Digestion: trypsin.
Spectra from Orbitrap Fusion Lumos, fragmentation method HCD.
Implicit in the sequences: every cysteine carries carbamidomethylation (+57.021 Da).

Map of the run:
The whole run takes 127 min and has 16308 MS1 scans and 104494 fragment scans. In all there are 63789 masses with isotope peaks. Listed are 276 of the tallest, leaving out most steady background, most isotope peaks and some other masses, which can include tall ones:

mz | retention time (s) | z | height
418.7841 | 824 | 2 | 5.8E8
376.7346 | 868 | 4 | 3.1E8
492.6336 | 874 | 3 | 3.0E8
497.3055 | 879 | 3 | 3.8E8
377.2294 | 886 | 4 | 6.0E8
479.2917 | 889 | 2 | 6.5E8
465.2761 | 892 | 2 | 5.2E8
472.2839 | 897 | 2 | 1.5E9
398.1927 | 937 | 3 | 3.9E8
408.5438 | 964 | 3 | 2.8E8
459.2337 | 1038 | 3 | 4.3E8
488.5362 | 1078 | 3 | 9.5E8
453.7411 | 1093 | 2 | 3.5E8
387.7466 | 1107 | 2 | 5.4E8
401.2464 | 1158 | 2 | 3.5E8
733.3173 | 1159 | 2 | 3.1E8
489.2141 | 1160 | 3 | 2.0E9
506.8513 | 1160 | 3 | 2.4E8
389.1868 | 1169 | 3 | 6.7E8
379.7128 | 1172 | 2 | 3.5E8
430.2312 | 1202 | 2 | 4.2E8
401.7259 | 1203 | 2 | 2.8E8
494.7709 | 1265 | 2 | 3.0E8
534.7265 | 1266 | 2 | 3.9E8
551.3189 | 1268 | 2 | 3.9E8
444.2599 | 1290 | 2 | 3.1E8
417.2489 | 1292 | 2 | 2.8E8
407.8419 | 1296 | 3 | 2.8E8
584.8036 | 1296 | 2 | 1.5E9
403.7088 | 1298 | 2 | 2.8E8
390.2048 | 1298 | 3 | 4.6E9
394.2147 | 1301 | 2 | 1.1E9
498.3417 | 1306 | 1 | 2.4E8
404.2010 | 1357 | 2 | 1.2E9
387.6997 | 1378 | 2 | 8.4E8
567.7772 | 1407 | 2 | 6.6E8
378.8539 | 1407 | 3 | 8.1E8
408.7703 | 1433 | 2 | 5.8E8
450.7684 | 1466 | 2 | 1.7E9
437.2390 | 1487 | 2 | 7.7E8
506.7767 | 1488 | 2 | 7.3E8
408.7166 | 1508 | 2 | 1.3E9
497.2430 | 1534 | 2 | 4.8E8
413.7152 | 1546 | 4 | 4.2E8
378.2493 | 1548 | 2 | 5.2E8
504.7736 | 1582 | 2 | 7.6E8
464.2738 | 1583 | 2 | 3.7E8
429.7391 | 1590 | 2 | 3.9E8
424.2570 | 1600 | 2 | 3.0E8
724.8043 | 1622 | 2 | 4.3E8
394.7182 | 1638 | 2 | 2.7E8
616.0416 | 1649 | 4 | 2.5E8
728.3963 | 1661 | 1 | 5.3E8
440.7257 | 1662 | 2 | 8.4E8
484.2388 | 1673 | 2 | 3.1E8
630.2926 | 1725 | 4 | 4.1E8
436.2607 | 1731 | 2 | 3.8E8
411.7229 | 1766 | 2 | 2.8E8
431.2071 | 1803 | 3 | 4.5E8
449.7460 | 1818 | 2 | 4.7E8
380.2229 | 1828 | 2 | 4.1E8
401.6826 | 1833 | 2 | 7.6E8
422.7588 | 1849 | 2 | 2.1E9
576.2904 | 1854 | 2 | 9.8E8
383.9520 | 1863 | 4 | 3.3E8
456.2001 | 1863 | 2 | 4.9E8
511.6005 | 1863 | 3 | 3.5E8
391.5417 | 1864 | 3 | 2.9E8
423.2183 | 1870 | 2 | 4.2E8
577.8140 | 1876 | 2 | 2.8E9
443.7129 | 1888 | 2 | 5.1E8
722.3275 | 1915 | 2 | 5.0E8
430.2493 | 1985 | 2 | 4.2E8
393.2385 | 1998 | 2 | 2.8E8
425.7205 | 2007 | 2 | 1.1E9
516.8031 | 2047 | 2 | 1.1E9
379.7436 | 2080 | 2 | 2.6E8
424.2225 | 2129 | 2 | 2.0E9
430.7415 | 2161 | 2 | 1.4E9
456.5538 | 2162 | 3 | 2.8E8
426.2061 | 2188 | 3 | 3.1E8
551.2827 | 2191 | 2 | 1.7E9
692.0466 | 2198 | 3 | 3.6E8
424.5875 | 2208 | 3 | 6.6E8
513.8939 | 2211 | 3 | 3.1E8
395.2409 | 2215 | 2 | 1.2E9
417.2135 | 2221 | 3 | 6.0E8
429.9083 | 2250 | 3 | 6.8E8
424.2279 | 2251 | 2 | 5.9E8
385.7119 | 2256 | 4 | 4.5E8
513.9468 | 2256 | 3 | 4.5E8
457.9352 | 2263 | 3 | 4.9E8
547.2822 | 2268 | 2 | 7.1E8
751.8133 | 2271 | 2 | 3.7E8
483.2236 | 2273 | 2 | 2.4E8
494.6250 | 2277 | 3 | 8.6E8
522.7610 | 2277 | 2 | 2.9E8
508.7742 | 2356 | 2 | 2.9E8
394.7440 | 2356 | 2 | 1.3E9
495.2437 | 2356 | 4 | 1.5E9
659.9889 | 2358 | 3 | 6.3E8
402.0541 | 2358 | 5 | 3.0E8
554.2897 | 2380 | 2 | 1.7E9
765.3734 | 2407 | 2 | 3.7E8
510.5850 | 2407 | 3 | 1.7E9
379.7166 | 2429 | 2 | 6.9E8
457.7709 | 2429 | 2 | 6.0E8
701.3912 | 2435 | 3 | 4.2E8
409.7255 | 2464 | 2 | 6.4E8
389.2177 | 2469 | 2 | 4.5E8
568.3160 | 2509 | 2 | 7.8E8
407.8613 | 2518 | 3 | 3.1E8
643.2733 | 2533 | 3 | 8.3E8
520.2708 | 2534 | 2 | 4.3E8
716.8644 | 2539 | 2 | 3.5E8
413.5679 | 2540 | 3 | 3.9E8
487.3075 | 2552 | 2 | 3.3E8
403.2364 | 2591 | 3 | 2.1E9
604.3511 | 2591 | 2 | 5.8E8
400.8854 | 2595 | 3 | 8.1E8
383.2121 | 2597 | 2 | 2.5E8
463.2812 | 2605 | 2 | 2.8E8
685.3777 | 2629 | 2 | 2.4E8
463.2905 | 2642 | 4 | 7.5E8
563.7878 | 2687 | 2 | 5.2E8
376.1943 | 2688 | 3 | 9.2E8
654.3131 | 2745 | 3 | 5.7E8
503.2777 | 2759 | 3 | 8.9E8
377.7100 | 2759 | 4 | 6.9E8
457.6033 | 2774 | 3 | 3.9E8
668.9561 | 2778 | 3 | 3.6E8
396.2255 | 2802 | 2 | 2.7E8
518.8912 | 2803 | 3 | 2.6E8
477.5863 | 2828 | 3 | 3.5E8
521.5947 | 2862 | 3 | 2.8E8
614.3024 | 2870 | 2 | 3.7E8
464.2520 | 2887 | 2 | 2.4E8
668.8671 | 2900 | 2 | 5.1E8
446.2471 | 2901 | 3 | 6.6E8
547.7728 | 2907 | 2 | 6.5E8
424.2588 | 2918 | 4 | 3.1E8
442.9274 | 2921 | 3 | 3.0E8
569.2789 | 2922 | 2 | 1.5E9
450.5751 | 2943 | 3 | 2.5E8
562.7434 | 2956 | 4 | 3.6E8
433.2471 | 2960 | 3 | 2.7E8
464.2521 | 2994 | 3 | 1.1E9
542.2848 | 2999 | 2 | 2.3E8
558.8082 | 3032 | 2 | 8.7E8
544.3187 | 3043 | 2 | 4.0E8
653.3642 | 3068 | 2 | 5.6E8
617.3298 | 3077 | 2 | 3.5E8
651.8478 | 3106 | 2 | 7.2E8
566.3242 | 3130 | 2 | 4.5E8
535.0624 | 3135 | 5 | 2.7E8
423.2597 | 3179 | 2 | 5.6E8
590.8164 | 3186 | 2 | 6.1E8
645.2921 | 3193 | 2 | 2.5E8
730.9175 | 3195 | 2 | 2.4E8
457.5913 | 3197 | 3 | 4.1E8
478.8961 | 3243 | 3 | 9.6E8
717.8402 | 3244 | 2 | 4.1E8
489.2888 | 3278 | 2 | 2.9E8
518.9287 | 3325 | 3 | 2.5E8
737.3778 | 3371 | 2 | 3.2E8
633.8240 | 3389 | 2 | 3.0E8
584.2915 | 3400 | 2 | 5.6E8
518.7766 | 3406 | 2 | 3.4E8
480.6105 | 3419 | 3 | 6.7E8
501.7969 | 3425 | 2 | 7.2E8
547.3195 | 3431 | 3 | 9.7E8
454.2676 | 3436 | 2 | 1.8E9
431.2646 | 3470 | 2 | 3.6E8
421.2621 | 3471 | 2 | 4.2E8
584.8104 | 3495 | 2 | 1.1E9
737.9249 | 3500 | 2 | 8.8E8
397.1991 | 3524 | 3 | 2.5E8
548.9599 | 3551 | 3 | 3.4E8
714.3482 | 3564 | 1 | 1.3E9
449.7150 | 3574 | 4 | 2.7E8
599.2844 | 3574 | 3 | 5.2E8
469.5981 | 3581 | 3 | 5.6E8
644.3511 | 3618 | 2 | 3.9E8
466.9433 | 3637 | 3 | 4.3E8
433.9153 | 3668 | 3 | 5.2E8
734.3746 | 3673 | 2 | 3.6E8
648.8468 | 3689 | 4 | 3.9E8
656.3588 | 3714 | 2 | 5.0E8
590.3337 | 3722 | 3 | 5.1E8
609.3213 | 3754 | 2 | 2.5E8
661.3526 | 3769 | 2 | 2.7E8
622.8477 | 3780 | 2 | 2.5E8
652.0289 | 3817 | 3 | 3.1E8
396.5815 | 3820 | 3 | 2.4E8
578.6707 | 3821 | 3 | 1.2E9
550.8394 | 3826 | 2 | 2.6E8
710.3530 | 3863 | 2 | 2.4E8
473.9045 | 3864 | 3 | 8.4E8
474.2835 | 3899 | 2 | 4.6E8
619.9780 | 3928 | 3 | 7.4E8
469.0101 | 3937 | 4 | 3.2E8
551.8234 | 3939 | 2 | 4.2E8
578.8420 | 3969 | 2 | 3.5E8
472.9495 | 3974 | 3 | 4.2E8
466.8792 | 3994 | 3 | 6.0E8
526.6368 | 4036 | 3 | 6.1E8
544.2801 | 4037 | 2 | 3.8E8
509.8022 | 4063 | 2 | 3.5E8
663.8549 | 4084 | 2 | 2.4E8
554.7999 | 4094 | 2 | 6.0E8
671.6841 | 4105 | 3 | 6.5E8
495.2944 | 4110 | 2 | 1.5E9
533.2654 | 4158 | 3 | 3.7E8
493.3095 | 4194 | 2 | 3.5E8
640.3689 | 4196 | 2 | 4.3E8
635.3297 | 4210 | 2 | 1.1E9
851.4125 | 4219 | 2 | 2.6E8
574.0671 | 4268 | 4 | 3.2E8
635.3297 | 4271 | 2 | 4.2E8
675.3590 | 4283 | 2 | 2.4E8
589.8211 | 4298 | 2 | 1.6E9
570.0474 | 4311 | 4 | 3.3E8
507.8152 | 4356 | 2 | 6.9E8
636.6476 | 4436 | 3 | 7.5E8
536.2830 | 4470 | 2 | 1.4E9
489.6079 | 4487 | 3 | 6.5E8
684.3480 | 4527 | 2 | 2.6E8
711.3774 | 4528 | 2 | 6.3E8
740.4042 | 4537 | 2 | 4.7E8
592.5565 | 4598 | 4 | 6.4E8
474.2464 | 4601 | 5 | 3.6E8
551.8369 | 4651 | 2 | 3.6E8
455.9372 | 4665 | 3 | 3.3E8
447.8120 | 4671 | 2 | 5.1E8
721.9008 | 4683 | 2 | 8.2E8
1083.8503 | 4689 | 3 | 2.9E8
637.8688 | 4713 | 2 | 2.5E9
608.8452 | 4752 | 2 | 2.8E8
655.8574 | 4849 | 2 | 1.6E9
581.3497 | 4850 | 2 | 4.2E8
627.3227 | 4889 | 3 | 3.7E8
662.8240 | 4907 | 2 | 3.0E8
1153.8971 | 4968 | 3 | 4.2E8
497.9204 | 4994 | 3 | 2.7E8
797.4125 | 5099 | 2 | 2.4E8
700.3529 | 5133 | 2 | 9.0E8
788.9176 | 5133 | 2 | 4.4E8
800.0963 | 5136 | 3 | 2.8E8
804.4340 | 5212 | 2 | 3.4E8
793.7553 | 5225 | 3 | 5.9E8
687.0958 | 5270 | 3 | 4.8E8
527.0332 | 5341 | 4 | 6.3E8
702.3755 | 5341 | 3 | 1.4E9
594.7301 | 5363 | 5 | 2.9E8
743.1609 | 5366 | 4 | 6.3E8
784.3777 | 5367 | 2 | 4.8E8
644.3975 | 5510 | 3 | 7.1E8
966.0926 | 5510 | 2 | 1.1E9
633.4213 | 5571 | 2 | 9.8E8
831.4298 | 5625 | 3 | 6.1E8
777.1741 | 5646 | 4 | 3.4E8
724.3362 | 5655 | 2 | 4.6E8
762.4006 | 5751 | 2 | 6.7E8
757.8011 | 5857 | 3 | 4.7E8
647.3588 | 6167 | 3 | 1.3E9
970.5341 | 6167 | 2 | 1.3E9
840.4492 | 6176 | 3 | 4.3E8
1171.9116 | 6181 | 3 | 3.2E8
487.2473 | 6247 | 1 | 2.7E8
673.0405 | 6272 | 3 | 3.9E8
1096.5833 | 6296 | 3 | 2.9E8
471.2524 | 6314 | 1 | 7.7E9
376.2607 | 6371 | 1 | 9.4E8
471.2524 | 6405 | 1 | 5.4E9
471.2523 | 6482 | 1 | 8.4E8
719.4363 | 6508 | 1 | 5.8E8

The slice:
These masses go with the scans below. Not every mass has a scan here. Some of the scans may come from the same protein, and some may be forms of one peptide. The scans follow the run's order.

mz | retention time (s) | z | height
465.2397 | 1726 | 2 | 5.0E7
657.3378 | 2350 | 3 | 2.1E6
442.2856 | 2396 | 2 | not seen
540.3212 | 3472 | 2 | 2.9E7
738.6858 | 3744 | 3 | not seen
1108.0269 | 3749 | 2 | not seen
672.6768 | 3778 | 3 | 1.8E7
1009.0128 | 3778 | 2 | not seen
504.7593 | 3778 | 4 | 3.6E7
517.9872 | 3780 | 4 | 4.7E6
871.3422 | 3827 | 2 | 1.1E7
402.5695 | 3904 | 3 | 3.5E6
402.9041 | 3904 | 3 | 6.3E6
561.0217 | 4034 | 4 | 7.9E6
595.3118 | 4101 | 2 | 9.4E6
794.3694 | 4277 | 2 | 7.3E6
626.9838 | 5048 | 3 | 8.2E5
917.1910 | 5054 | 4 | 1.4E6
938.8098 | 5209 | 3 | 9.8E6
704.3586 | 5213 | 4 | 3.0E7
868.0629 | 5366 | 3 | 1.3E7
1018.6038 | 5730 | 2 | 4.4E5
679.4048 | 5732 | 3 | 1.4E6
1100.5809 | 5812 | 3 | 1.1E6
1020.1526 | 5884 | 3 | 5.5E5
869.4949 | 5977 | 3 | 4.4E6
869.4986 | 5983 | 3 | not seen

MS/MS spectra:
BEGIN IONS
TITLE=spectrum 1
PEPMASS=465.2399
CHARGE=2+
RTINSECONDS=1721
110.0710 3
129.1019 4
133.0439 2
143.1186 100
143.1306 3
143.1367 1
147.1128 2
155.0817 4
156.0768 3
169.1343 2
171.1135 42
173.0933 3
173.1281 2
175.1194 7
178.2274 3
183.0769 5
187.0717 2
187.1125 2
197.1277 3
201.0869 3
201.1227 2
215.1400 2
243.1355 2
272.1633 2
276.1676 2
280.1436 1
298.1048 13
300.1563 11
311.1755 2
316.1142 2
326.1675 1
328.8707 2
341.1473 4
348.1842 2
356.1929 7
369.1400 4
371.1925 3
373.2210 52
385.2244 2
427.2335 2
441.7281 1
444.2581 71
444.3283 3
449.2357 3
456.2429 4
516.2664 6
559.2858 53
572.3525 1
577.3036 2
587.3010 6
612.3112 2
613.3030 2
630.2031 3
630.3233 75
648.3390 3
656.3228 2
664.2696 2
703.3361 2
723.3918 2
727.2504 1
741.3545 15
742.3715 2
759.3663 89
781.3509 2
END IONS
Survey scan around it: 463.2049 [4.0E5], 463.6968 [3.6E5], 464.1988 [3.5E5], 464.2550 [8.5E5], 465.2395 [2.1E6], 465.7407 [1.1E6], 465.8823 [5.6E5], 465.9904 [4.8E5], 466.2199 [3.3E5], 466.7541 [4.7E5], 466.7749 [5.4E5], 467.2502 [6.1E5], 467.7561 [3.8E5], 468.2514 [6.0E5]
Assignments: 175.1194: y1, 276.1676: y2, 373.2210: y3, 444.2581: y4, 559.2858: y5, 280.1436: y5++, 630.3233: y6, 759.3663: y7, 171.1135: b2, 300.1563: b3, 371.1925: b4, 356.1929: y3-NH3, 427.2335: y4-NH3, 612.3112: y6-H2O, 741.3545: y7-H2O, 143.1186: a2, 272.1633: a3, 173.0933: internal EA-CO, 183.0769: internal EA-H2O, 187.0717: internal AD, 201.0869: internal EA, 215.1400: internal LE-CO, 243.1355: internal LE, 298.1048: internal EAD-H2O, 316.1142: internal EAD
Possible peptides:
1. GLEADAPTR	confident, 99%

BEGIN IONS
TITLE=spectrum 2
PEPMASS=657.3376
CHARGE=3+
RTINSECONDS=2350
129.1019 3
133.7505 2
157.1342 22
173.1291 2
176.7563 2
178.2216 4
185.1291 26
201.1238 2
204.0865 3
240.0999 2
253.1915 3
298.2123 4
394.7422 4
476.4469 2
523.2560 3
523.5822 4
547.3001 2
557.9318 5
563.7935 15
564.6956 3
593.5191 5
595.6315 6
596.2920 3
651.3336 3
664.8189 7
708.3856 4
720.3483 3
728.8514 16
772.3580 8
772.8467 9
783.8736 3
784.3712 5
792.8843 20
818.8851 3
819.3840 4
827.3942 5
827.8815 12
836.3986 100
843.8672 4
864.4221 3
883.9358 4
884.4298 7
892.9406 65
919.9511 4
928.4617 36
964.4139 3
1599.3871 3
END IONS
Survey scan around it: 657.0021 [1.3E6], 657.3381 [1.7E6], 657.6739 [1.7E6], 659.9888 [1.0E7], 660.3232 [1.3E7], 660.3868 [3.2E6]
Assignments: 708.3856: y5, 563.7935: y8++, 664.8189: y10++, 728.8514: y11++, 792.8843: y12++, 836.3986: y13++, 557.9318: y13+++, 892.9406: y14++, 595.6315: y14+++, 928.4617: y15++, 185.1291: b2, 298.2123: b3, 129.1019: y1-H2O, 720.3483: y11-NH3++, 783.8736: y12-H2O++, 784.3712: y12-NH3++, 827.3942: y13-H2O++, 827.8815: y13-NH3++, 883.9358: y14-H2O++, 884.4298: y14-NH3++, 919.9511: y15-NH3++, 157.1342: a2, 651.3336: precursor-NH3+++, 173.1291: internal IS-CO, 201.1238: internal IS
Possible peptides:
1. LAISQQSDFRDNRYQK as its M+1 isotope	confident, 99%

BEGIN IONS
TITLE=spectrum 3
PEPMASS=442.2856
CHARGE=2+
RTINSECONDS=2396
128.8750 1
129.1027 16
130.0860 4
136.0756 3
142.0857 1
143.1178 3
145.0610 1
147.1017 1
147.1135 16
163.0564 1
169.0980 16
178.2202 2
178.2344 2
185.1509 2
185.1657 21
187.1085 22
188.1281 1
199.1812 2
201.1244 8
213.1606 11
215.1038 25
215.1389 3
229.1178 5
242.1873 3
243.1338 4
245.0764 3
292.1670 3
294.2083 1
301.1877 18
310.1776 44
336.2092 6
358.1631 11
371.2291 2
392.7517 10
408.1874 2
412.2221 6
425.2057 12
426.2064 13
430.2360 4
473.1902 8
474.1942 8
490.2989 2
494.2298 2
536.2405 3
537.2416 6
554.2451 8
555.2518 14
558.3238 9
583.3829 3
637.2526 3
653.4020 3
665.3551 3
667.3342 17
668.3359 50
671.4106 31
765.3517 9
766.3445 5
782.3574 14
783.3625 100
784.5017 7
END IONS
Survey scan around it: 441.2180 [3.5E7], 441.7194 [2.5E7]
Assignments: 147.1135: y1, 301.1877: y3, 430.2360: y4, 558.3238: y5, 671.4106: y6, 336.2092: y6++, 784.5017: y7, 392.7517: y7++, 213.1606: b2, 583.3829: b5, 129.1027: y1-H2O, 130.0860: y1-NH3, 187.1085: y2-NH3, 412.2221: y4-H2O, 653.4020: y6-H2O, 185.1657: a2, 371.2291: internal LKE
Possible peptides:
1. VLLKEPGK	confident, 99%

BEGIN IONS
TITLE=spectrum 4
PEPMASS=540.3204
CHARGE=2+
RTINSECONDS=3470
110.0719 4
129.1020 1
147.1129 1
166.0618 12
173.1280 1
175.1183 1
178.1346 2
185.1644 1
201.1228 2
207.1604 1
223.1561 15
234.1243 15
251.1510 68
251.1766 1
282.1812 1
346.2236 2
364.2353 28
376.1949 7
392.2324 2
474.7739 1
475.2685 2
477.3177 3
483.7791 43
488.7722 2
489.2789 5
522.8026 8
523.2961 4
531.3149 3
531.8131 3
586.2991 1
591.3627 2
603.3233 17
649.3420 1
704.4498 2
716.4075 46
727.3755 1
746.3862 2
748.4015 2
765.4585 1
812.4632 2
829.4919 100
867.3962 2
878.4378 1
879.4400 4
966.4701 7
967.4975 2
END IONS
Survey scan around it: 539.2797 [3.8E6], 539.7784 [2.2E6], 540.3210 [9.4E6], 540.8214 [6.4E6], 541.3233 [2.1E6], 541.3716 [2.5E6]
Assignments: 175.1183: y1, 376.1949: y4, 489.2789: y5, 603.3233: y6, 716.4075: y7, 829.4919: y8, 483.7791: y9++, 251.1510: b2, 364.2353: b3, 477.3177: b4, 591.3627: b5, 704.4498: b6, 586.2991: y6-NH3, 812.4632: y8-NH3, 474.7739: y9-H2O++, 475.2685: y9-NH3++, 346.2236: b3-H2O, 223.1561: a2, 531.3149: precursor-H2O++, 531.8131: precursor-NH3++, 110.0719: immonium H
Possible peptides:
1. LHLLNLGGSR	confident, 99%

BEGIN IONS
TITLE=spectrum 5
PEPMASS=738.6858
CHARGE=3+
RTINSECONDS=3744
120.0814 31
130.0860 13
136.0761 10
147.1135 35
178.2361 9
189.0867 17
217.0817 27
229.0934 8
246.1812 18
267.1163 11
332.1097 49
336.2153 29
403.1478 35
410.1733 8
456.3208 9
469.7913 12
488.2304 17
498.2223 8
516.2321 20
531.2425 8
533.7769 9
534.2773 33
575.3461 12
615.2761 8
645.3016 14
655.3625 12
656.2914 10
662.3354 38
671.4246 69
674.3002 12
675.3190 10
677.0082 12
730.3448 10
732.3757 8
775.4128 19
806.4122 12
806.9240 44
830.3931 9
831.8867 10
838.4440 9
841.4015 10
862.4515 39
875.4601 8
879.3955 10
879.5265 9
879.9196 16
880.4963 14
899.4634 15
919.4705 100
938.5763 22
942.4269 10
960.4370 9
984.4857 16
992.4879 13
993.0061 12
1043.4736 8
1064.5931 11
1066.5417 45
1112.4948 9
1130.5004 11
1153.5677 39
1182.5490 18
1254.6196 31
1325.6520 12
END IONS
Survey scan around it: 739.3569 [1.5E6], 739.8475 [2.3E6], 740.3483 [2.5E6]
Assignments: 147.1135: y1, 246.1812: y2, 534.2773: y4, 662.3354: y5, 775.4128: y6, 862.4515: y7, 919.4705: y8, 1066.5417: y9, 533.7769: y9++, 1153.5677: y10, 1254.6196: y11, 1325.6520: y12, 217.0817: b2, 332.1097: b3, 403.1478: b4, 516.2321: b5, 674.3002: b7, 960.4370: b10, 130.0860: y1-NH3, 645.3016: y5-NH3, 841.4015: y16-NH3++, 498.2223: b5-H2O, 656.2914: b7-H2O, 942.4269: b10-H2O, 1043.4736: b11-H2O, 1130.5004: b12-H2O, 189.0867: a2, 120.0814: immonium F
Possible peptides:
1. SEDALGTSQATSFGSLQCQVK	confident, 99%

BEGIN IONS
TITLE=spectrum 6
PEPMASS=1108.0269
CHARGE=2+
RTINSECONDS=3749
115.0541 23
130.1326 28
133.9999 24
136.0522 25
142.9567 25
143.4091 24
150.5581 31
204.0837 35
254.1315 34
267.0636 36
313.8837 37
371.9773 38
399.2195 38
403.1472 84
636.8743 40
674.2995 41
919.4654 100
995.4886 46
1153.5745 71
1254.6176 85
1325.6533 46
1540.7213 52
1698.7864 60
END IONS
Assignments: 919.4654: y8, 1153.5745: y10, 1254.6176: y11, 1325.6533: y12, 403.1472: b4, 674.2995: b7
Possible peptides:
1. SEDALGTSQATSFGSLQCQVK as its M+1 isotope	fairly confident, 90%

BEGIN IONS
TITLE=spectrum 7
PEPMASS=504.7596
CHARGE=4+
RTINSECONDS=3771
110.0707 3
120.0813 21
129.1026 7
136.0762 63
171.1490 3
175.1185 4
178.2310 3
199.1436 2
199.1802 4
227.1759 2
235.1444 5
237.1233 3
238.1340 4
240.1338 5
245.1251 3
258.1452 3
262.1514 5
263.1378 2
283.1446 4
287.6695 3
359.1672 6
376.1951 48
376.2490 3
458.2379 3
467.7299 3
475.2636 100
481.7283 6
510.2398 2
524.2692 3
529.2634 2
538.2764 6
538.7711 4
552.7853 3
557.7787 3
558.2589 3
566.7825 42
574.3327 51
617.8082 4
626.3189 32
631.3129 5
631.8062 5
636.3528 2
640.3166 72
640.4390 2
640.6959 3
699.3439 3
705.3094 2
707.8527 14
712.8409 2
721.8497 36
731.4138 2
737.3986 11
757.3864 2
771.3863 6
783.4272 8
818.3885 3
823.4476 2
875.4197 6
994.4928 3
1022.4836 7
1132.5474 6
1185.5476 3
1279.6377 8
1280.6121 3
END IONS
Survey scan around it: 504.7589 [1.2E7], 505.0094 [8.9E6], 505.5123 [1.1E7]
Assignments: 175.1185: y1, 262.1514: y2, 376.1951: y3, 475.2636: y4, 238.1340: y4++, 574.3327: y5, 287.6695: y5++, 737.3986: y6, 258.1452: b2, 481.7283: b8++, 538.2764: b9++, 1132.5474: b10, 566.7825: b10++, 1279.6377: b11, 640.3166: b11++, 721.8497: b12++, 771.3863: b13++, 245.1251: y2-NH3, 359.1672: y3-NH3, 458.2379: y4-NH3, 240.1338: b2-H2O, 529.2634: b9-H2O++, 557.7787: b10-H2O++, 631.3129: b11-H2O++, 631.8062: b11-NH3++, 712.8409: b12-H2O++, 171.1490: internal VV-CO, 199.1436: internal VV, 235.1444: internal YV-CO, 263.1378: internal YV, 705.3094: internal PAHHDF, 110.0707: immonium H, 120.0813: immonium F, 136.0762: immonium Y
Possible peptides:
1. KEPAHHDFLGFYVVNSR	confident, 99%

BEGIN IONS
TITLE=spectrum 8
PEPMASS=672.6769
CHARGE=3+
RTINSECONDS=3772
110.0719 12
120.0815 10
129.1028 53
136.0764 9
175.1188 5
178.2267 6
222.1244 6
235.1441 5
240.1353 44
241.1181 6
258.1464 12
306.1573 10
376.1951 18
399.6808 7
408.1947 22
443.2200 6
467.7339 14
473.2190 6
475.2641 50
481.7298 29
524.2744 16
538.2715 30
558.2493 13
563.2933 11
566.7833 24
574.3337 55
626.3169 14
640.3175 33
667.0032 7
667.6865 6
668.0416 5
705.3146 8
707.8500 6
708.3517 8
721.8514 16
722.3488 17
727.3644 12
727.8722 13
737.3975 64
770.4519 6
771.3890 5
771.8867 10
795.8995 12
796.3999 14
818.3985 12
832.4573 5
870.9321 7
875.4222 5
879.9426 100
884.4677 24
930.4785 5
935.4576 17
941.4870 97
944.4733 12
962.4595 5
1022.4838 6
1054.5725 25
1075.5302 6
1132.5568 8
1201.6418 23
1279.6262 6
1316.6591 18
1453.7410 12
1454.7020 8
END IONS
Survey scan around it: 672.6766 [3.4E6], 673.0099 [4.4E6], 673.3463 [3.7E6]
Same neutral mass as scan 7, in a different charge state and at about the same time. Shared peaks include that scan's b11++, b12++, b13++, y1, y3, y4, y5 and y6.
Assignments: 175.1188: y1, 376.1951: y3, 475.2641: y4, 574.3337: y5, 737.3975: y6, 884.4677: y7, 941.4870: y8, 1054.5725: y9, 1201.6418: y10, 1316.6591: y11, 1453.7410: y12, 727.3644: y12++, 795.8995: y13++, 879.9426: y15++, 944.4733: y16++, 258.1464: b2, 563.2933: b5, 408.1947: b7++, 962.4595: b8, 481.7298: b8++, 1075.5302: b9, 538.2715: b9++, 1132.5568: b10, 566.7833: b10++, 1279.6262: b11, 640.3175: b11++, 721.8514: b12++, 771.3890: b13++, 870.9321: y15-H2O++, 935.4576: y16-H2O++, 240.1353: b2-H2O, 241.1181: b2-NH3, 399.6808: b7-NH3++, 473.2190: b8-NH3++, 667.0032: precursor-NH3+++, 306.1573: internal PAH, 443.2200: internal PAHH, 705.3146: internal PAHHDF, 110.0719: immonium H, 120.0815: immonium F, 136.0764: immonium Y, 722.3488: b12++ isotope, 727.8722: y12++ isotope, 796.3999: y13++ isotope
Possible peptides:
1. KEPAHHDFLGFYVVNSR	confident, 99%

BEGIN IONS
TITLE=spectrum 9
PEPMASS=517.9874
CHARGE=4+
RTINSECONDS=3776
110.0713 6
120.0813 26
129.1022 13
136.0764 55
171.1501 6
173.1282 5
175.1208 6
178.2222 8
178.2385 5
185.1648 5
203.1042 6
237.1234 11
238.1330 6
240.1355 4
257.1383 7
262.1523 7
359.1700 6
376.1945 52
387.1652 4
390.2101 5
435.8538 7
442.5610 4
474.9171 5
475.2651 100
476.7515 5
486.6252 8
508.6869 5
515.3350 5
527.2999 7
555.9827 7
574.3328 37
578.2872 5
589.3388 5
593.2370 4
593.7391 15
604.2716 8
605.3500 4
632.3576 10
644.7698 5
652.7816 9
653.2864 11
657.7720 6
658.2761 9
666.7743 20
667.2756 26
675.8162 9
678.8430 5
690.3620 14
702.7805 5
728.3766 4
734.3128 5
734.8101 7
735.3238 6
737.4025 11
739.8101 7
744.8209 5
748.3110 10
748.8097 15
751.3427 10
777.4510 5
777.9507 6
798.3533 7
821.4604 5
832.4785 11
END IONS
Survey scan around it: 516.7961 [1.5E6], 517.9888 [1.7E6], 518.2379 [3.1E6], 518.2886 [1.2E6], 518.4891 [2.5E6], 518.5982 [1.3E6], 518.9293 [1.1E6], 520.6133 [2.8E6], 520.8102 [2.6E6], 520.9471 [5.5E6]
Assignments: 175.1208: y1, 262.1523: y2, 376.1945: y3, 475.2651: y4, 238.1330: y4++, 574.3328: y5, 737.4025: y6, 593.2370: b10++, 666.7743: b11++, 748.3110: b12++, 359.1700: y3-NH3, 657.7720: b11-H2O++, 110.0713: immonium H, 120.0813: immonium F, 136.0764: immonium Y, 658.2761: b11-H2O++ isotope, 667.2756: b11++ isotope, 748.8097: b12++ isotope
Possible peptides:
1. KEPAHHDFLGFYVVNSR plus an iron(III) ion in place of three protons (+52.911 Da), site not determined	tentative, 40%

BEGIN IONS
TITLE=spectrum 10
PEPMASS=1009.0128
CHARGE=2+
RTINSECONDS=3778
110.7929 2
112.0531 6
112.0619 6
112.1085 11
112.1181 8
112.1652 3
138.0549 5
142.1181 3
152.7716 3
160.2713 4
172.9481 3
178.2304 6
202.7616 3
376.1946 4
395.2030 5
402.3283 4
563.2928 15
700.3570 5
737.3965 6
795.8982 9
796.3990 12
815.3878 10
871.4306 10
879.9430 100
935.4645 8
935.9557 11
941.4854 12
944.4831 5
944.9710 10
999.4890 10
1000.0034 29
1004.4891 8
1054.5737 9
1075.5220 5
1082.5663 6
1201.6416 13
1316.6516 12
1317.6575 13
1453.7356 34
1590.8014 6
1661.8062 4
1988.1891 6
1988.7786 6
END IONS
Assignments: 376.1946: y3, 737.3965: y6, 941.4854: y8, 1054.5737: y9, 1201.6416: y10, 1316.6516: y11, 1453.7356: y12, 1590.8014: y13, 795.8982: y13++, 1661.8062: y14, 879.9430: y15++, 563.2928: b5, 700.3570: b6, 815.3878: b7, 1075.5220: b9, 871.4306: y15-NH3++, 935.4645: y16-H2O++, 935.9557: y16-NH3++, 1000.0034: precursor-NH3++, 796.3990: y13++ isotope, 1317.6575: y11 isotope
Possible peptides:
1. KEPAHHDFLGFYVVNSR as its M+1 isotope	confident, 99%

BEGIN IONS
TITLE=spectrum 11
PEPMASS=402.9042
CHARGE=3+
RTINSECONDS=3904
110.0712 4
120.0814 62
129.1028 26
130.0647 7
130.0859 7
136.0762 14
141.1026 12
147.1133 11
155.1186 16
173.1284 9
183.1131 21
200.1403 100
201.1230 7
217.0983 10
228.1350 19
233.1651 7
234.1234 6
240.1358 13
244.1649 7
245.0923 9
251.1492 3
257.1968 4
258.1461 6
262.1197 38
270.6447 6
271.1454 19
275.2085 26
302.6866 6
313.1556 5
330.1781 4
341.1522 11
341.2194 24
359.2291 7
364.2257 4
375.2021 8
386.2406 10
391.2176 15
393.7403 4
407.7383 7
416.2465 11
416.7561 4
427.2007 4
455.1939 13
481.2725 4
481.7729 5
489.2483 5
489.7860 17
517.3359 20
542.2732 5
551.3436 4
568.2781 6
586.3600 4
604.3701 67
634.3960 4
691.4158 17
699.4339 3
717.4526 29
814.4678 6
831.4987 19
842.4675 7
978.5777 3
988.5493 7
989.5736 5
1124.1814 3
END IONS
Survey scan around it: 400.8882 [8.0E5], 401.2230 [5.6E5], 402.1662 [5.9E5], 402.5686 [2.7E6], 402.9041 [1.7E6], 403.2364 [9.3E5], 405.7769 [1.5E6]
Assignments: 147.1133: y1, 275.2085: y2, 517.3359: y4, 604.3701: y5, 302.6866: y5++, 717.4526: y6, 359.2291: y6++, 831.4987: y7, 416.2465: y7++, 978.5777: y8, 489.7860: y8++, 228.1350: b2, 375.2021: b3, 489.2483: b4, 129.1028: y1-H2O, 130.0859: y1-NH3, 257.1968: y2-H2O, 386.2406: y3-H2O, 586.3600: y5-H2O, 699.4339: y6-H2O, 814.4678: y7-NH3, 407.7383: y7-NH3++, 481.2725: y8-NH3++, 200.1403: a2, 173.1284: internal IS-CO, 183.1131: internal IS-H2O, 201.1230: internal IS, 234.1234: internal FN-CO, 240.1358: internal EK-H2O, 258.1461: internal EK, 262.1197: internal FN, 120.0814: immonium F, 481.7729: y8-NH3++ isotope
Possible peptides:
1. NIFNISLEKK as its M+1 isotope	confident, 99%

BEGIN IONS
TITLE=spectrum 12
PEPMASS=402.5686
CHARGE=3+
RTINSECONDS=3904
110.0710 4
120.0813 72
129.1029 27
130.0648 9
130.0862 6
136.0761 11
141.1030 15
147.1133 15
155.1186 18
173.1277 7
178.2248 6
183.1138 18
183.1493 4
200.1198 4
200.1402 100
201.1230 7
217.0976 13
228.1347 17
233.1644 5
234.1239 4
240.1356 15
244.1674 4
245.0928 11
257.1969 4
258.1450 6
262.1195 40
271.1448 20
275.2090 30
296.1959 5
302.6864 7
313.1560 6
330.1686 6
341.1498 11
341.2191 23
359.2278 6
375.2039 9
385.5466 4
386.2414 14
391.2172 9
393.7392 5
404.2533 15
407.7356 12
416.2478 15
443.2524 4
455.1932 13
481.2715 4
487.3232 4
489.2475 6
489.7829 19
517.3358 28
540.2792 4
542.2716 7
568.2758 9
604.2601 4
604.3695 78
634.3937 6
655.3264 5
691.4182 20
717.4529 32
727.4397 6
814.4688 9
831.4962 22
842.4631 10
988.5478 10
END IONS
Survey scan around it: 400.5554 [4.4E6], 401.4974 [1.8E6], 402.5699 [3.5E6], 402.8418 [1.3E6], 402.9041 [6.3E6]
Assignments: 147.1133: y1, 275.2090: y2, 404.2533: y3, 517.3358: y4, 604.3695: y5, 302.6864: y5++, 717.4529: y6, 359.2278: y6++, 831.4962: y7, 416.2478: y7++, 489.7829: y8++, 228.1347: b2, 375.2039: b3, 489.2475: b4, 129.1029: y1-H2O, 130.0862: y1-NH3, 257.1969: y2-H2O, 386.2414: y3-H2O, 814.4688: y7-NH3, 407.7356: y7-NH3++, 481.2715: y8-NH3++, 200.1402: a2, 173.1277: internal IS-CO, 183.1138: internal IS-H2O, 201.1230: internal IS, 234.1239: internal FN-CO, 240.1356: internal EK-H2O, 258.1450: internal EK, 262.1195: internal FN, 330.1686: internal SLE, 443.2524: internal ISLE, 120.0813: immonium F
Possible peptides:
1. NIFNISLEKK	confident, 99%

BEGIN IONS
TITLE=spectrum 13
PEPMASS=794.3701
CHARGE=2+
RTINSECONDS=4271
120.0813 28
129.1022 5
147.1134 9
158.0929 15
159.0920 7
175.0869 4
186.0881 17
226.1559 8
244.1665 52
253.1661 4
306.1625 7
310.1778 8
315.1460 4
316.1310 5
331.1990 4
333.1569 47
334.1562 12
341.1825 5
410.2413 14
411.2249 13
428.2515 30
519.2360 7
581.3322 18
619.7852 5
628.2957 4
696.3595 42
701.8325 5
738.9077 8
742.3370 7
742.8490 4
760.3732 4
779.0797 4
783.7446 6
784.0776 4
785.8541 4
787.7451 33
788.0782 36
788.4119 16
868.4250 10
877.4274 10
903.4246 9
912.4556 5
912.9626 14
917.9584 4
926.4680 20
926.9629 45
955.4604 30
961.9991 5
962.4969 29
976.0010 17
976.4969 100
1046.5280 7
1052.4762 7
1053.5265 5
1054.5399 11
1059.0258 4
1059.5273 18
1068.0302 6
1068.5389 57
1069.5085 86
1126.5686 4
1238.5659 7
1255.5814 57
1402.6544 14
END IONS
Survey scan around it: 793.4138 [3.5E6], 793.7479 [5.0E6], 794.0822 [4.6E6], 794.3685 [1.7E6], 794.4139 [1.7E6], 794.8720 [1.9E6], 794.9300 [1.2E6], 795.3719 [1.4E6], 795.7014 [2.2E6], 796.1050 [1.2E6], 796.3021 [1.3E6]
Assignments: 147.1134: y1, 310.1778: y2, 411.2249: y3, 581.3322: y5, 696.3595: y6, 955.4604: y8, 1069.5085: y9, 1255.5814: y10, 628.2957: y10++, 1402.6544: y11, 701.8325: y11++, 186.0881: b2, 333.1569: b3, 519.2360: b4, 129.1022: y1-H2O, 1052.4762: y9-NH3, 1238.5659: y10-NH3, 619.7852: y10-NH3++, 315.1460: b3-H2O, 316.1310: b3-NH3, 158.0929: a2, 785.8541: precursor-NH3++, 306.1625: internal FW-CO, 334.1562: internal FW, 120.0813: immonium F, 159.0920: immonium W
Possible peptides:
1. NAFWNCVN[Deamidated]GITYK	confident, 99%

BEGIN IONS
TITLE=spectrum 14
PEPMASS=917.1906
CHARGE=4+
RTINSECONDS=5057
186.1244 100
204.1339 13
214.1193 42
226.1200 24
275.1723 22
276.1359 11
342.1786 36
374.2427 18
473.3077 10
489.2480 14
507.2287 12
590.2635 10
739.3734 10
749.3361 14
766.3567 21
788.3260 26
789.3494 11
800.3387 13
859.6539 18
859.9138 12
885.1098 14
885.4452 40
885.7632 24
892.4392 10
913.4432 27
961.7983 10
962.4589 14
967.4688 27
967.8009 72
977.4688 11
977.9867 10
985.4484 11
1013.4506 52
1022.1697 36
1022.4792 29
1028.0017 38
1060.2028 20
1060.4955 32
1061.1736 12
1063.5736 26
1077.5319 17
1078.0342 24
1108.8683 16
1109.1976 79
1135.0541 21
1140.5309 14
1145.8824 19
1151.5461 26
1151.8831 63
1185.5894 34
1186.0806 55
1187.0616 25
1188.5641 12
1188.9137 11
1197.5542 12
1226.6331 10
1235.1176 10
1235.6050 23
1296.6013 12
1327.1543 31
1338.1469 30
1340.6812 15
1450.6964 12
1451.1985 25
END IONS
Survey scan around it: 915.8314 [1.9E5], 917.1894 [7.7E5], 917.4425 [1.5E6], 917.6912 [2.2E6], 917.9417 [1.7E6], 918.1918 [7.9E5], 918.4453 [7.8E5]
Assignments: -
Possible peptides: no peptide assigned

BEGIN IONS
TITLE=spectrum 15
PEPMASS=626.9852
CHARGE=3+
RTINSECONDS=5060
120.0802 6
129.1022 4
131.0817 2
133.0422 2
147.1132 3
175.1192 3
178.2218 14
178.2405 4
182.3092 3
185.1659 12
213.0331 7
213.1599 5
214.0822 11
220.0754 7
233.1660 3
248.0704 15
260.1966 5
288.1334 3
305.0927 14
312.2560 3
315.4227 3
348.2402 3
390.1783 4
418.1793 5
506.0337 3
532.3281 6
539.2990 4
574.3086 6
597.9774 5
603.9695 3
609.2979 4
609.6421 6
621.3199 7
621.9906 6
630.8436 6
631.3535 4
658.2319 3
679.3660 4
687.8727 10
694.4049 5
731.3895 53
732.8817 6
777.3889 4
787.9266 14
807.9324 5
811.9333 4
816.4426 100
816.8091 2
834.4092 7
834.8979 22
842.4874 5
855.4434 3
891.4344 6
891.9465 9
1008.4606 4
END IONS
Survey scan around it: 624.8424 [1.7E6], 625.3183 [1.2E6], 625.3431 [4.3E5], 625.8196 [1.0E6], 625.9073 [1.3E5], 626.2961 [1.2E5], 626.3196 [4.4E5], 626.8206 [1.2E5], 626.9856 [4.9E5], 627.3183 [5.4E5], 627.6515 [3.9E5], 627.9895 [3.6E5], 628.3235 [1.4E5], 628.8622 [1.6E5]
Assignments: 175.1192: y1, 532.3281: y4, 574.3086: y9++, 630.8436: y10++, 687.8727: y11++, 731.3895: y12++, 787.9266: y13++, 816.4426: y14++, 597.9774: y15+++, 248.0704: b2, 305.0927: b3, 418.1793: b4, 679.3660: y11-NH3++, 807.9324: y14-NH3++, 220.0754: a2, 120.0802: immonium F, 133.0422: immonium C(cam)
Possible peptides:
1. SCGLSNLACIRDIFPR	confident, 99%

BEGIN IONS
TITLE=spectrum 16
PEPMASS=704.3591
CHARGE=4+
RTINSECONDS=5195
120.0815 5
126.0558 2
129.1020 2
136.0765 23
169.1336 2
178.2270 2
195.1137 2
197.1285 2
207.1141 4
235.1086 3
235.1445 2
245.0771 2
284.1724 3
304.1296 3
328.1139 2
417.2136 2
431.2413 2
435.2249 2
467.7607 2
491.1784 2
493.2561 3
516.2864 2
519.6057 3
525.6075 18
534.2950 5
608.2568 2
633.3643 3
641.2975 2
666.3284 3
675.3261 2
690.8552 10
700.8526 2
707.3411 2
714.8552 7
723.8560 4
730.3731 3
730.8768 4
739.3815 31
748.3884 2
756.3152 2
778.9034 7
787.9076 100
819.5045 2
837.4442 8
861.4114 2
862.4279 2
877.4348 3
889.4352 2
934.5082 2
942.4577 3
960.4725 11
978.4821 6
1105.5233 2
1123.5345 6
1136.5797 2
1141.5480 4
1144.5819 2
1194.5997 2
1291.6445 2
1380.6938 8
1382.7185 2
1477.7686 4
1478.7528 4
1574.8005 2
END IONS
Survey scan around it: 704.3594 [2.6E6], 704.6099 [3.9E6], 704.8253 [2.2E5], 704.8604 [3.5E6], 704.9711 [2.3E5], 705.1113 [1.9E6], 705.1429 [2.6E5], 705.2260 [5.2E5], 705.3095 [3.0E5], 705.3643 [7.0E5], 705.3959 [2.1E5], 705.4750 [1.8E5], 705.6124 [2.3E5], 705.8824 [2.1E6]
Assignments: 284.1724: y2, 431.2413: y3, 467.7607: y7++, 1136.5797: y9, 1380.6938: y11, 690.8552: y11++, 739.3815: y12++, 493.2561: y12+++, 1574.8005: y13, 787.9076: y13++, 525.6075: y13+++, 837.4442: y14++, 235.1086: b2, 435.2249: b4, 534.2950: b5, 633.3643: b6, 748.3884: b7, 877.4348: b8, 978.4821: b9, 1141.5480: b10, 129.1020: y1-H2O, 778.9034: y13-H2O++, 304.1296: b3-H2O, 417.2136: b4-H2O, 516.2864: b5-H2O, 730.3731: b7-H2O, 960.4725: b9-H2O, 1123.5345: b10-H2O, 207.1141: a2, 169.1336: internal VP-CO, 195.1137: internal PP, 197.1285: internal VP, 245.0771: internal DE, 641.2975: internal PPPFSD, 120.0815: immonium F, 136.0765: immonium Y
Possible peptides:
1. FSSLVVDETYVPPPFSDDKFIFHK	confident, 99%

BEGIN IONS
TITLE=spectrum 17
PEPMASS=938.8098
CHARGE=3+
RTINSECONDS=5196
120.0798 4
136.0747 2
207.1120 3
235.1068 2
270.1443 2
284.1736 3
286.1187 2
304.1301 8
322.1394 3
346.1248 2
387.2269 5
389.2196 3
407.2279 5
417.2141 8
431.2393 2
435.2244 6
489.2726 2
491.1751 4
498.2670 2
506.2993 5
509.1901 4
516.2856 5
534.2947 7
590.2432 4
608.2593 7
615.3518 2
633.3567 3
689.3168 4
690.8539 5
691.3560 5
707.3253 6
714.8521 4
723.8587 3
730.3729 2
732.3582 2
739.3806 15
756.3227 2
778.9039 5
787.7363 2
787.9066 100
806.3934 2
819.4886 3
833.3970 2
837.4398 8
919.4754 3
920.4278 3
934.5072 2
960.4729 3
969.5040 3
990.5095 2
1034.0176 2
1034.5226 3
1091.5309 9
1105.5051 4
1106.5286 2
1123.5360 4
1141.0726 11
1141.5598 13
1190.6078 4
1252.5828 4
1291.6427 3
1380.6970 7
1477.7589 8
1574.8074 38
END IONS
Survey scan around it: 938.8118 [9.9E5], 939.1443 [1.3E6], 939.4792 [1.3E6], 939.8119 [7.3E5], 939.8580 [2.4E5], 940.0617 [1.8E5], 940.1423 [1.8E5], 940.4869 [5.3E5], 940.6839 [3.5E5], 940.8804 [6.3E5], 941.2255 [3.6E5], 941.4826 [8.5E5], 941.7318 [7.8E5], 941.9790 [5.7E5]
The same neutral mass as scan 16, at another charge and at about the same time. Recurring here: that scan's y2, y3, y11, y11++, y12++, y13, y13++ and y14++.
Assignments: 284.1736: y2, 431.2393: y3, 819.4886: y6, 934.5072: y7, 1380.6970: y11, 690.8539: y11++, 1477.7589: y12, 739.3806: y12++, 1574.8074: y13, 787.9066: y13++, 837.4398: y14++, 969.5040: y16++, 1034.0176: y17++, 1091.5309: y18++, 1141.0726: y19++, 1190.6078: y20++, 235.1068: b2, 322.1394: b3, 435.2244: b4, 534.2947: b5, 633.3567: b6, 1141.5598: b10, 778.9039: y13-H2O++, 304.1301: b3-H2O, 417.2141: b4-H2O, 516.2856: b5-H2O, 615.3518: b6-H2O, 730.3729: b7-H2O, 960.4729: b9-H2O, 1123.5360: b10-H2O, 207.1120: a2, 407.2279: a4, 506.2993: a5, 346.1248: internal DET, 387.2269: internal SSLV, 509.1901: internal DETY, 120.0798: immonium F, 136.0747: immonium Y, 691.3560: y11++ isotope, 1034.5226: y17++ isotope
Possible peptides:
1. FSSLVVDETYVPPPFSDDKFIFHK	confident, 99%

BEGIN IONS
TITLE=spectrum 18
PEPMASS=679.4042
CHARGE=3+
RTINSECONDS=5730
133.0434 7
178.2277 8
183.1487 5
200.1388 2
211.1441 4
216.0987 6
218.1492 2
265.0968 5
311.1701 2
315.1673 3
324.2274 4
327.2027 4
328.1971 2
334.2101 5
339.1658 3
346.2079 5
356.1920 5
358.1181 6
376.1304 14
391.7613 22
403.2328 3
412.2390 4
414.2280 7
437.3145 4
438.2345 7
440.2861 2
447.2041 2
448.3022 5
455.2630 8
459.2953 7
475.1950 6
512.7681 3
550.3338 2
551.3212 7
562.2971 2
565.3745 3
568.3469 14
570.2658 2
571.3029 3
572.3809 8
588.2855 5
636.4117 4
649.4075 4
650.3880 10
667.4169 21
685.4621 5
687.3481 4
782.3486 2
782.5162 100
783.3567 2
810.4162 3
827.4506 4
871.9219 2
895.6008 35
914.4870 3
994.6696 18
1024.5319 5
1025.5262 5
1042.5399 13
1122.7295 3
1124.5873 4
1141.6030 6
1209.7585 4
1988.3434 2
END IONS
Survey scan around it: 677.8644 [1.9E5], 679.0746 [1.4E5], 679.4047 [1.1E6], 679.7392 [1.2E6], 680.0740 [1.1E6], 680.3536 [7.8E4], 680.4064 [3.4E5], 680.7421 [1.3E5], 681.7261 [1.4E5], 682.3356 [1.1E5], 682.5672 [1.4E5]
Assignments: 218.1492: y2, 346.2079: y3, 459.2953: y4, 572.3809: y5, 685.4621: y6, 782.5162: y7, 391.7613: y7++, 895.6008: y8, 448.3022: y8++, 994.6696: y9, 1122.7295: y10, 1209.7585: y11, 356.1920: b3, 455.2630: b4, 568.3469: b5, 667.4169: b6, 827.4506: b7, 914.4870: b8, 1042.5399: b9, 1141.6030: b10, 200.1388: y2-H2O, 339.1658: b3-NH3, 438.2345: b4-NH3, 550.3338: b5-H2O, 551.3212: b5-NH3, 649.4075: b6-H2O, 650.3880: b6-NH3, 810.4162: b7-NH3, 1024.5319: b9-H2O, 1124.5873: b10-NH3, 328.1971: a3, 183.1487: internal LP-CO, 211.1441: internal LP, 216.0987: internal SQ, 315.1673: internal SQV, 324.2274: internal LPL, 327.2027: internal NLV, 358.1181: internal CSQ-H2O, 376.1304: internal CSQ, 437.3145: internal LPLL, 440.2861: internal NLVL, 475.1950: internal VCSQ, 565.3745: internal PLLLQ, 636.4117: internal PLLLQA, 133.0434: immonium C(cam), 1025.5262: b9-H2O isotope
Possible peptides:
1. QNLVLVCSQVLPLLLQAK	confident, 99%

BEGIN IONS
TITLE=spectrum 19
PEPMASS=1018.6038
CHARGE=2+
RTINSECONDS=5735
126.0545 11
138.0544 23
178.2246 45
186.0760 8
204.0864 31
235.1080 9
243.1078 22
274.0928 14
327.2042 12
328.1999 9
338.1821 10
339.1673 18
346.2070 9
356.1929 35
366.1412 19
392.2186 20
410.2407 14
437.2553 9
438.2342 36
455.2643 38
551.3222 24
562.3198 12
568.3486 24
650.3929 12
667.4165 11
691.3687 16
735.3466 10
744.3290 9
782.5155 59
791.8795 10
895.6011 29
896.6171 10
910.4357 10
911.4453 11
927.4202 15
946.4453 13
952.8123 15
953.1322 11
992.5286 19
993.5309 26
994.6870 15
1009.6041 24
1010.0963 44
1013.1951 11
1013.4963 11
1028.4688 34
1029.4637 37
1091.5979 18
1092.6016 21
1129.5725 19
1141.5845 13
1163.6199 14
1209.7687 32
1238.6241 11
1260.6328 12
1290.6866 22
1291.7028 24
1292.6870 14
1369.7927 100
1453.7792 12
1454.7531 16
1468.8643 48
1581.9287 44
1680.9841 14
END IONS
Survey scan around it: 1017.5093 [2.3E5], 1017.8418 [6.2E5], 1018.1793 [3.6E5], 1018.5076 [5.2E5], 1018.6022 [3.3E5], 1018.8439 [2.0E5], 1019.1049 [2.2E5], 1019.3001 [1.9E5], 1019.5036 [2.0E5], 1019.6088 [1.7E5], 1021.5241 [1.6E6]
Same neutral mass as scan 18, in a different charge state and at about the same time. Recurring here: scan 18's b4, b5, b6, b10, y3, y7, y8 and y11.
Assignments: 346.2070: y3, 782.5155: y7, 895.6011: y8, 1209.7687: y11, 1369.7927: y12, 1468.8643: y13, 1581.9287: y14, 1680.9841: y15, 243.1078: b2, 356.1929: b3, 455.2643: b4, 568.3486: b5, 667.4165: b6, 1141.5845: b10, 338.1821: b3-H2O, 339.1673: b3-NH3, 437.2553: b4-H2O, 438.2342: b4-NH3, 551.3222: b5-NH3, 650.3929: b6-NH3, 328.1999: a3, 1009.6041: precursor-H2O++, 1010.0963: precursor-NH3++, 327.2042: internal NLV
Possible peptides:
1. QNLVLVCSQVLPLLLQAK	confident, 99%
Another precursor seems to contribute: HYPANACLTPICSLYGAAVTTVEGIGSTK [z=3] - 392.2186: y4, 562.3198: y6, 691.3687: y7, 927.4202: b8, 992.5286: y10, 1028.4688: b9, 1091.5979: y11, 1290.6866: y14

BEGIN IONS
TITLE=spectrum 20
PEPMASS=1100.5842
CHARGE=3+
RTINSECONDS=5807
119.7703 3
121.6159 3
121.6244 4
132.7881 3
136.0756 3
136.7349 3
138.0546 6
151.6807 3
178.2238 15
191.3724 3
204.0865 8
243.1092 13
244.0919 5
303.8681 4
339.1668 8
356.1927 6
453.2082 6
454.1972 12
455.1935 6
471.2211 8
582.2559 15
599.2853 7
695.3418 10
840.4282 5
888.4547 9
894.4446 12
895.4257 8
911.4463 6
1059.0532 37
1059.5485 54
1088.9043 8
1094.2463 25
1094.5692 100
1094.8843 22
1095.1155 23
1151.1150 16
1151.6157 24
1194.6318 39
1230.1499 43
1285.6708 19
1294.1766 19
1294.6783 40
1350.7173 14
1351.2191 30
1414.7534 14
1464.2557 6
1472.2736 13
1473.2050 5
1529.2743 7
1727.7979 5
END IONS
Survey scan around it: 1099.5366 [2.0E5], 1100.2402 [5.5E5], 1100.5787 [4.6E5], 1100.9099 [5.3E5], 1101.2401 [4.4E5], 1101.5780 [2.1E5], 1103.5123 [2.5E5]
Assignments: 1414.7534: y12, 1059.0532: y18++, 1094.5692: y19++, 1151.1150: y20++, 1194.6318: y21++, 1230.1499: y22++, 1294.1766: y23++, 1350.7173: y24++, 1472.2736: y26++, 243.1092: b2, 356.1927: b3, 471.2211: b4, 599.2853: b5, 840.4282: b7, 1285.6708: y23-NH3++, 339.1668: b3-NH3, 453.2082: b4-H2O, 454.1972: b4-NH3, 582.2559: b5-NH3, 695.3418: b6-NH3, 894.4446: b8-NH3, 1094.2463: precursor-H2O+++, 244.0919: internal DQ, 136.0756: immonium Y, 1059.5485: y18++ isotope, 1151.6157: y20++ isotope, 1294.6783: y23++ isotope, 1351.2191: y24++ isotope
Possible peptides:
1. QNLDQLQASLAPYAEELQATVNQRVEELK as its M+1 isotope	fairly confident, 90%

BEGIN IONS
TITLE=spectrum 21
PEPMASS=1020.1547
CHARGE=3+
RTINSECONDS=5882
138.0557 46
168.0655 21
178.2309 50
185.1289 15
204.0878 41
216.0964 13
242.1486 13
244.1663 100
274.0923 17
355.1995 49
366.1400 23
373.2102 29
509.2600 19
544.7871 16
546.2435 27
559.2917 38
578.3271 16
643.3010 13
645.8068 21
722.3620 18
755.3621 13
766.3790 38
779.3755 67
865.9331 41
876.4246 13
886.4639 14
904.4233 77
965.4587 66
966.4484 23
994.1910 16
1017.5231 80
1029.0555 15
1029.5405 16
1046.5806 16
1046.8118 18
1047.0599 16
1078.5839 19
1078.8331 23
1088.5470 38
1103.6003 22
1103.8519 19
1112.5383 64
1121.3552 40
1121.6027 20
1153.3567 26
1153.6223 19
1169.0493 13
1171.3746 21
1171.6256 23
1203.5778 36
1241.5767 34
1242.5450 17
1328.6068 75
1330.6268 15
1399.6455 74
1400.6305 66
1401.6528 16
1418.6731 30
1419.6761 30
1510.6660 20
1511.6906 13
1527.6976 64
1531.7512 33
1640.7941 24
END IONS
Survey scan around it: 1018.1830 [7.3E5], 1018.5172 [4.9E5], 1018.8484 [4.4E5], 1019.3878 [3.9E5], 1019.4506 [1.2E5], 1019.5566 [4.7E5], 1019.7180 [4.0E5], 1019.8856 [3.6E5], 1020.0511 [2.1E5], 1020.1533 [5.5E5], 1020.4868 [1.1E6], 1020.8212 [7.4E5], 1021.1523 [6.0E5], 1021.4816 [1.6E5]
Assignments: 244.1663: y2, 373.2102: y3, 559.2917: y4, 722.3620: y5, 779.3755: y6, 965.4587: y7, 1112.5383: y8, 1241.5767: y9, 1328.6068: y10, 1399.6455: y11, 1527.6976: y12, 1640.7941: y13, 546.2435: b5, 904.4233: b9, 1017.5231: b10, 1088.5470: b11, 1203.5778: b12, 1418.6731: b14, 1531.7512: b15, 355.1995: y3-H2O, 1510.6660: y12-NH3, 755.3621: y12-H2O++, 876.4246: y14-NH3++, 1401.6528: b14-NH3, 185.1289: internal IA, 1419.6761: b14 isotope
Possible peptides:
1. MPM[Oxidation]GLSTGLIADSQIQASEFWGYWEPK	tentative, 50%
2. M[Oxidation]PMGLSTGLIADSQIQASEFWGYWEPK	tentative, 45%

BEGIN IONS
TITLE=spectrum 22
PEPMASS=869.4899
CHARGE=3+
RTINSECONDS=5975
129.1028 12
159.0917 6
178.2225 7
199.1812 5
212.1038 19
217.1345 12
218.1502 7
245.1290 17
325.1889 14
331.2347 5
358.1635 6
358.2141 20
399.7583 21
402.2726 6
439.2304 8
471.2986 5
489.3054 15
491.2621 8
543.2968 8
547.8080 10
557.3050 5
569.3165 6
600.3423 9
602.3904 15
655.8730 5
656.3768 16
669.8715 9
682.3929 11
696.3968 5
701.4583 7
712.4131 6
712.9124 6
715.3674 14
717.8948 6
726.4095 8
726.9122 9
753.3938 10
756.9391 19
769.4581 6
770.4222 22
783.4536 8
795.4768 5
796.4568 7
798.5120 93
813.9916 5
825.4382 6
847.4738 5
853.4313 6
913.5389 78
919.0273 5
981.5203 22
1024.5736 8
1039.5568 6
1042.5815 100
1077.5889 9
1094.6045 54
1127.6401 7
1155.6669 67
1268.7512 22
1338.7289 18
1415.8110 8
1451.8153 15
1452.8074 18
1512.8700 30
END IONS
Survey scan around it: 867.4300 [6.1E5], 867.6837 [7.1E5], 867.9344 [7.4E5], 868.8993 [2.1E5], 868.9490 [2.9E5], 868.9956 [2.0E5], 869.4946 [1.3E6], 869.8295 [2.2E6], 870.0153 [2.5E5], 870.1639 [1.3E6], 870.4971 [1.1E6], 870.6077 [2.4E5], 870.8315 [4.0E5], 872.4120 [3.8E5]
Assignments: 218.1502: y2, 331.2347: y3, 402.2726: y4, 489.3054: y5, 602.3904: y6, 701.4583: y7, 798.5120: y8, 399.7583: y8++, 913.5389: y9, 1042.5815: y10, 1155.6669: y11, 1268.7512: y12, 1415.8110: y13, 1512.8700: y14, 756.9391: y14++, 919.0273: y17++, 557.3050: b4, 656.3768: b5, 770.4222: b6, 981.5203: b8, 491.2621: b8++, 1094.6045: b9, 547.8080: b9++, 1338.7289: b11, 669.8715: b11++, 1451.8153: b12, 726.4095: b12++, 847.4738: b14++, 129.1028: y1-H2O, 471.2986: y5-H2O, 1024.5736: y10-H2O, 753.3938: b6-NH3, 717.8948: b12-NH3++, 212.1038: internal NP, 217.1345: internal PF-CO, 245.1290: internal PF, 325.1889: internal PNL, 358.1635: internal LED, 358.2141: internal LPF, 439.2304: internal NPNL, 543.2968: internal KEWV, 600.3423: internal PFLLE, 682.3929: internal PNLPFL, 715.3674: internal PFLLED, 159.0917: immonium W, 726.9122: b12++ isotope, 1452.8074: b12 isotope
Possible peptides:
1. LKEWVNPNLPFLLEDPVLSAIAK	fairly confident, 90%

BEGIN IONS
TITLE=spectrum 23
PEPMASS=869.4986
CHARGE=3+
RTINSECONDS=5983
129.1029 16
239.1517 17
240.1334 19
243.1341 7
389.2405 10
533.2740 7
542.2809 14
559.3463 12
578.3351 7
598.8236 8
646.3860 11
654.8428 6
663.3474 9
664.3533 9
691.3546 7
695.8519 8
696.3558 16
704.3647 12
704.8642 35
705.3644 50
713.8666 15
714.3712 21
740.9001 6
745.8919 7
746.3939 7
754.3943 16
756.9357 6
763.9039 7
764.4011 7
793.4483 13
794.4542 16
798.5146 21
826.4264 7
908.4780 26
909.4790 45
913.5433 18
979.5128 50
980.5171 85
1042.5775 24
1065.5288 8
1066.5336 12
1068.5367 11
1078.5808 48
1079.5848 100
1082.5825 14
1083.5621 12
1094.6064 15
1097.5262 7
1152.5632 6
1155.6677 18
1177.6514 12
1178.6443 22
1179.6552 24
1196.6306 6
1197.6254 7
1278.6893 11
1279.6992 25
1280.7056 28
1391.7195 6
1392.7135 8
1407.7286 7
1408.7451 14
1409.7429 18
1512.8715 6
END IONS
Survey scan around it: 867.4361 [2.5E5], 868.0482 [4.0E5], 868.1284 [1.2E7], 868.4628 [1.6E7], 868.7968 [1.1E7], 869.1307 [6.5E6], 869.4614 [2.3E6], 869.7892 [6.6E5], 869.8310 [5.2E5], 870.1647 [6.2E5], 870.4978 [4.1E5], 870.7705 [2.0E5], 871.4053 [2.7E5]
The same precursor as scan 22 and at about the same time. Recurring here: scan 22's b9, y8, y9, y10, y11, y14 and y14++.
Assignments: 798.5146: y8, 913.5433: y9, 1042.5775: y10, 1155.6677: y11, 578.3351: y11++, 1512.8715: y14, 756.9357: y14++, 1094.6064: b9, 129.1029: y1-H2O
Possible peptides:
1. LKEWVNPNLPFLLEDPVLSAIAK	tentative, 60%
Another precursor seems to contribute: QKPQITEEQLETVVADFSGLLEK [z=3] - 389.2405: y3, 559.3463: y5, 793.4483: y7, 908.4780: y8, 979.5128: y9, 1078.5808: y10, 1177.6514: y11

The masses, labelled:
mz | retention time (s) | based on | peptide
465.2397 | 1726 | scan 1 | GLEADAPTR
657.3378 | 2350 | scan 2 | LAISQQSDFRDNRYQK as its M+1 isotope
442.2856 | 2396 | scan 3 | VLLKEPGK
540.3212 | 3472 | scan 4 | LHLLNLGGSR
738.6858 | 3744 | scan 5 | SEDALGTSQATSFGSLQCQVK
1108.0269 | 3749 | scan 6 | SEDALGTSQATSFGSLQCQVK as its M+1 isotope
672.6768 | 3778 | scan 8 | KEPAHHDFLGFYVVNSR
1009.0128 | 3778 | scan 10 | KEPAHHDFLGFYVVNSR as its M+1 isotope
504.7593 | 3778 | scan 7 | KEPAHHDFLGFYVVNSR
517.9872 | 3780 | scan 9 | KEPAHHDFLGFYVVNSR with an iron(III) ion in place of three protons (+52.911 Da) (unlocalised) (only a guess)
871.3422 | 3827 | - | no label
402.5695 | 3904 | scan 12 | NIFNISLEKK
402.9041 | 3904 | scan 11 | NIFNISLEKK as its M+1 isotope
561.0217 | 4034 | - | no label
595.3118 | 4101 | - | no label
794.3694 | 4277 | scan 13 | NAFWNCVN[Deamidated]GITYK
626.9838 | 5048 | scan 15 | SCGLSNLACIRDIFPR
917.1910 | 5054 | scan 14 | no label
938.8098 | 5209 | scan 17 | FSSLVVDETYVPPPFSDDKFIFHK
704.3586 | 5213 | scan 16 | FSSLVVDETYVPPPFSDDKFIFHK
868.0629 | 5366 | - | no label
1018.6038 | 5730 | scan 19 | QNLVLVCSQVLPLLLQAK
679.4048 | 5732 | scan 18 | QNLVLVCSQVLPLLLQAK
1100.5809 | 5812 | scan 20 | QNLDQLQASLAPYAEELQATVNQRVEELK as its M+1 isotope
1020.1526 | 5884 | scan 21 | MPM[Oxidation]GLSTGLIADSQIQASEFWGYWEPK (site uncertain)
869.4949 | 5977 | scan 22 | LKEWVNPNLPFLLEDPVLSAIAK
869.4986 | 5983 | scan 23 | LKEWVNPNLPFLLEDPVLSAIAK (uncertain)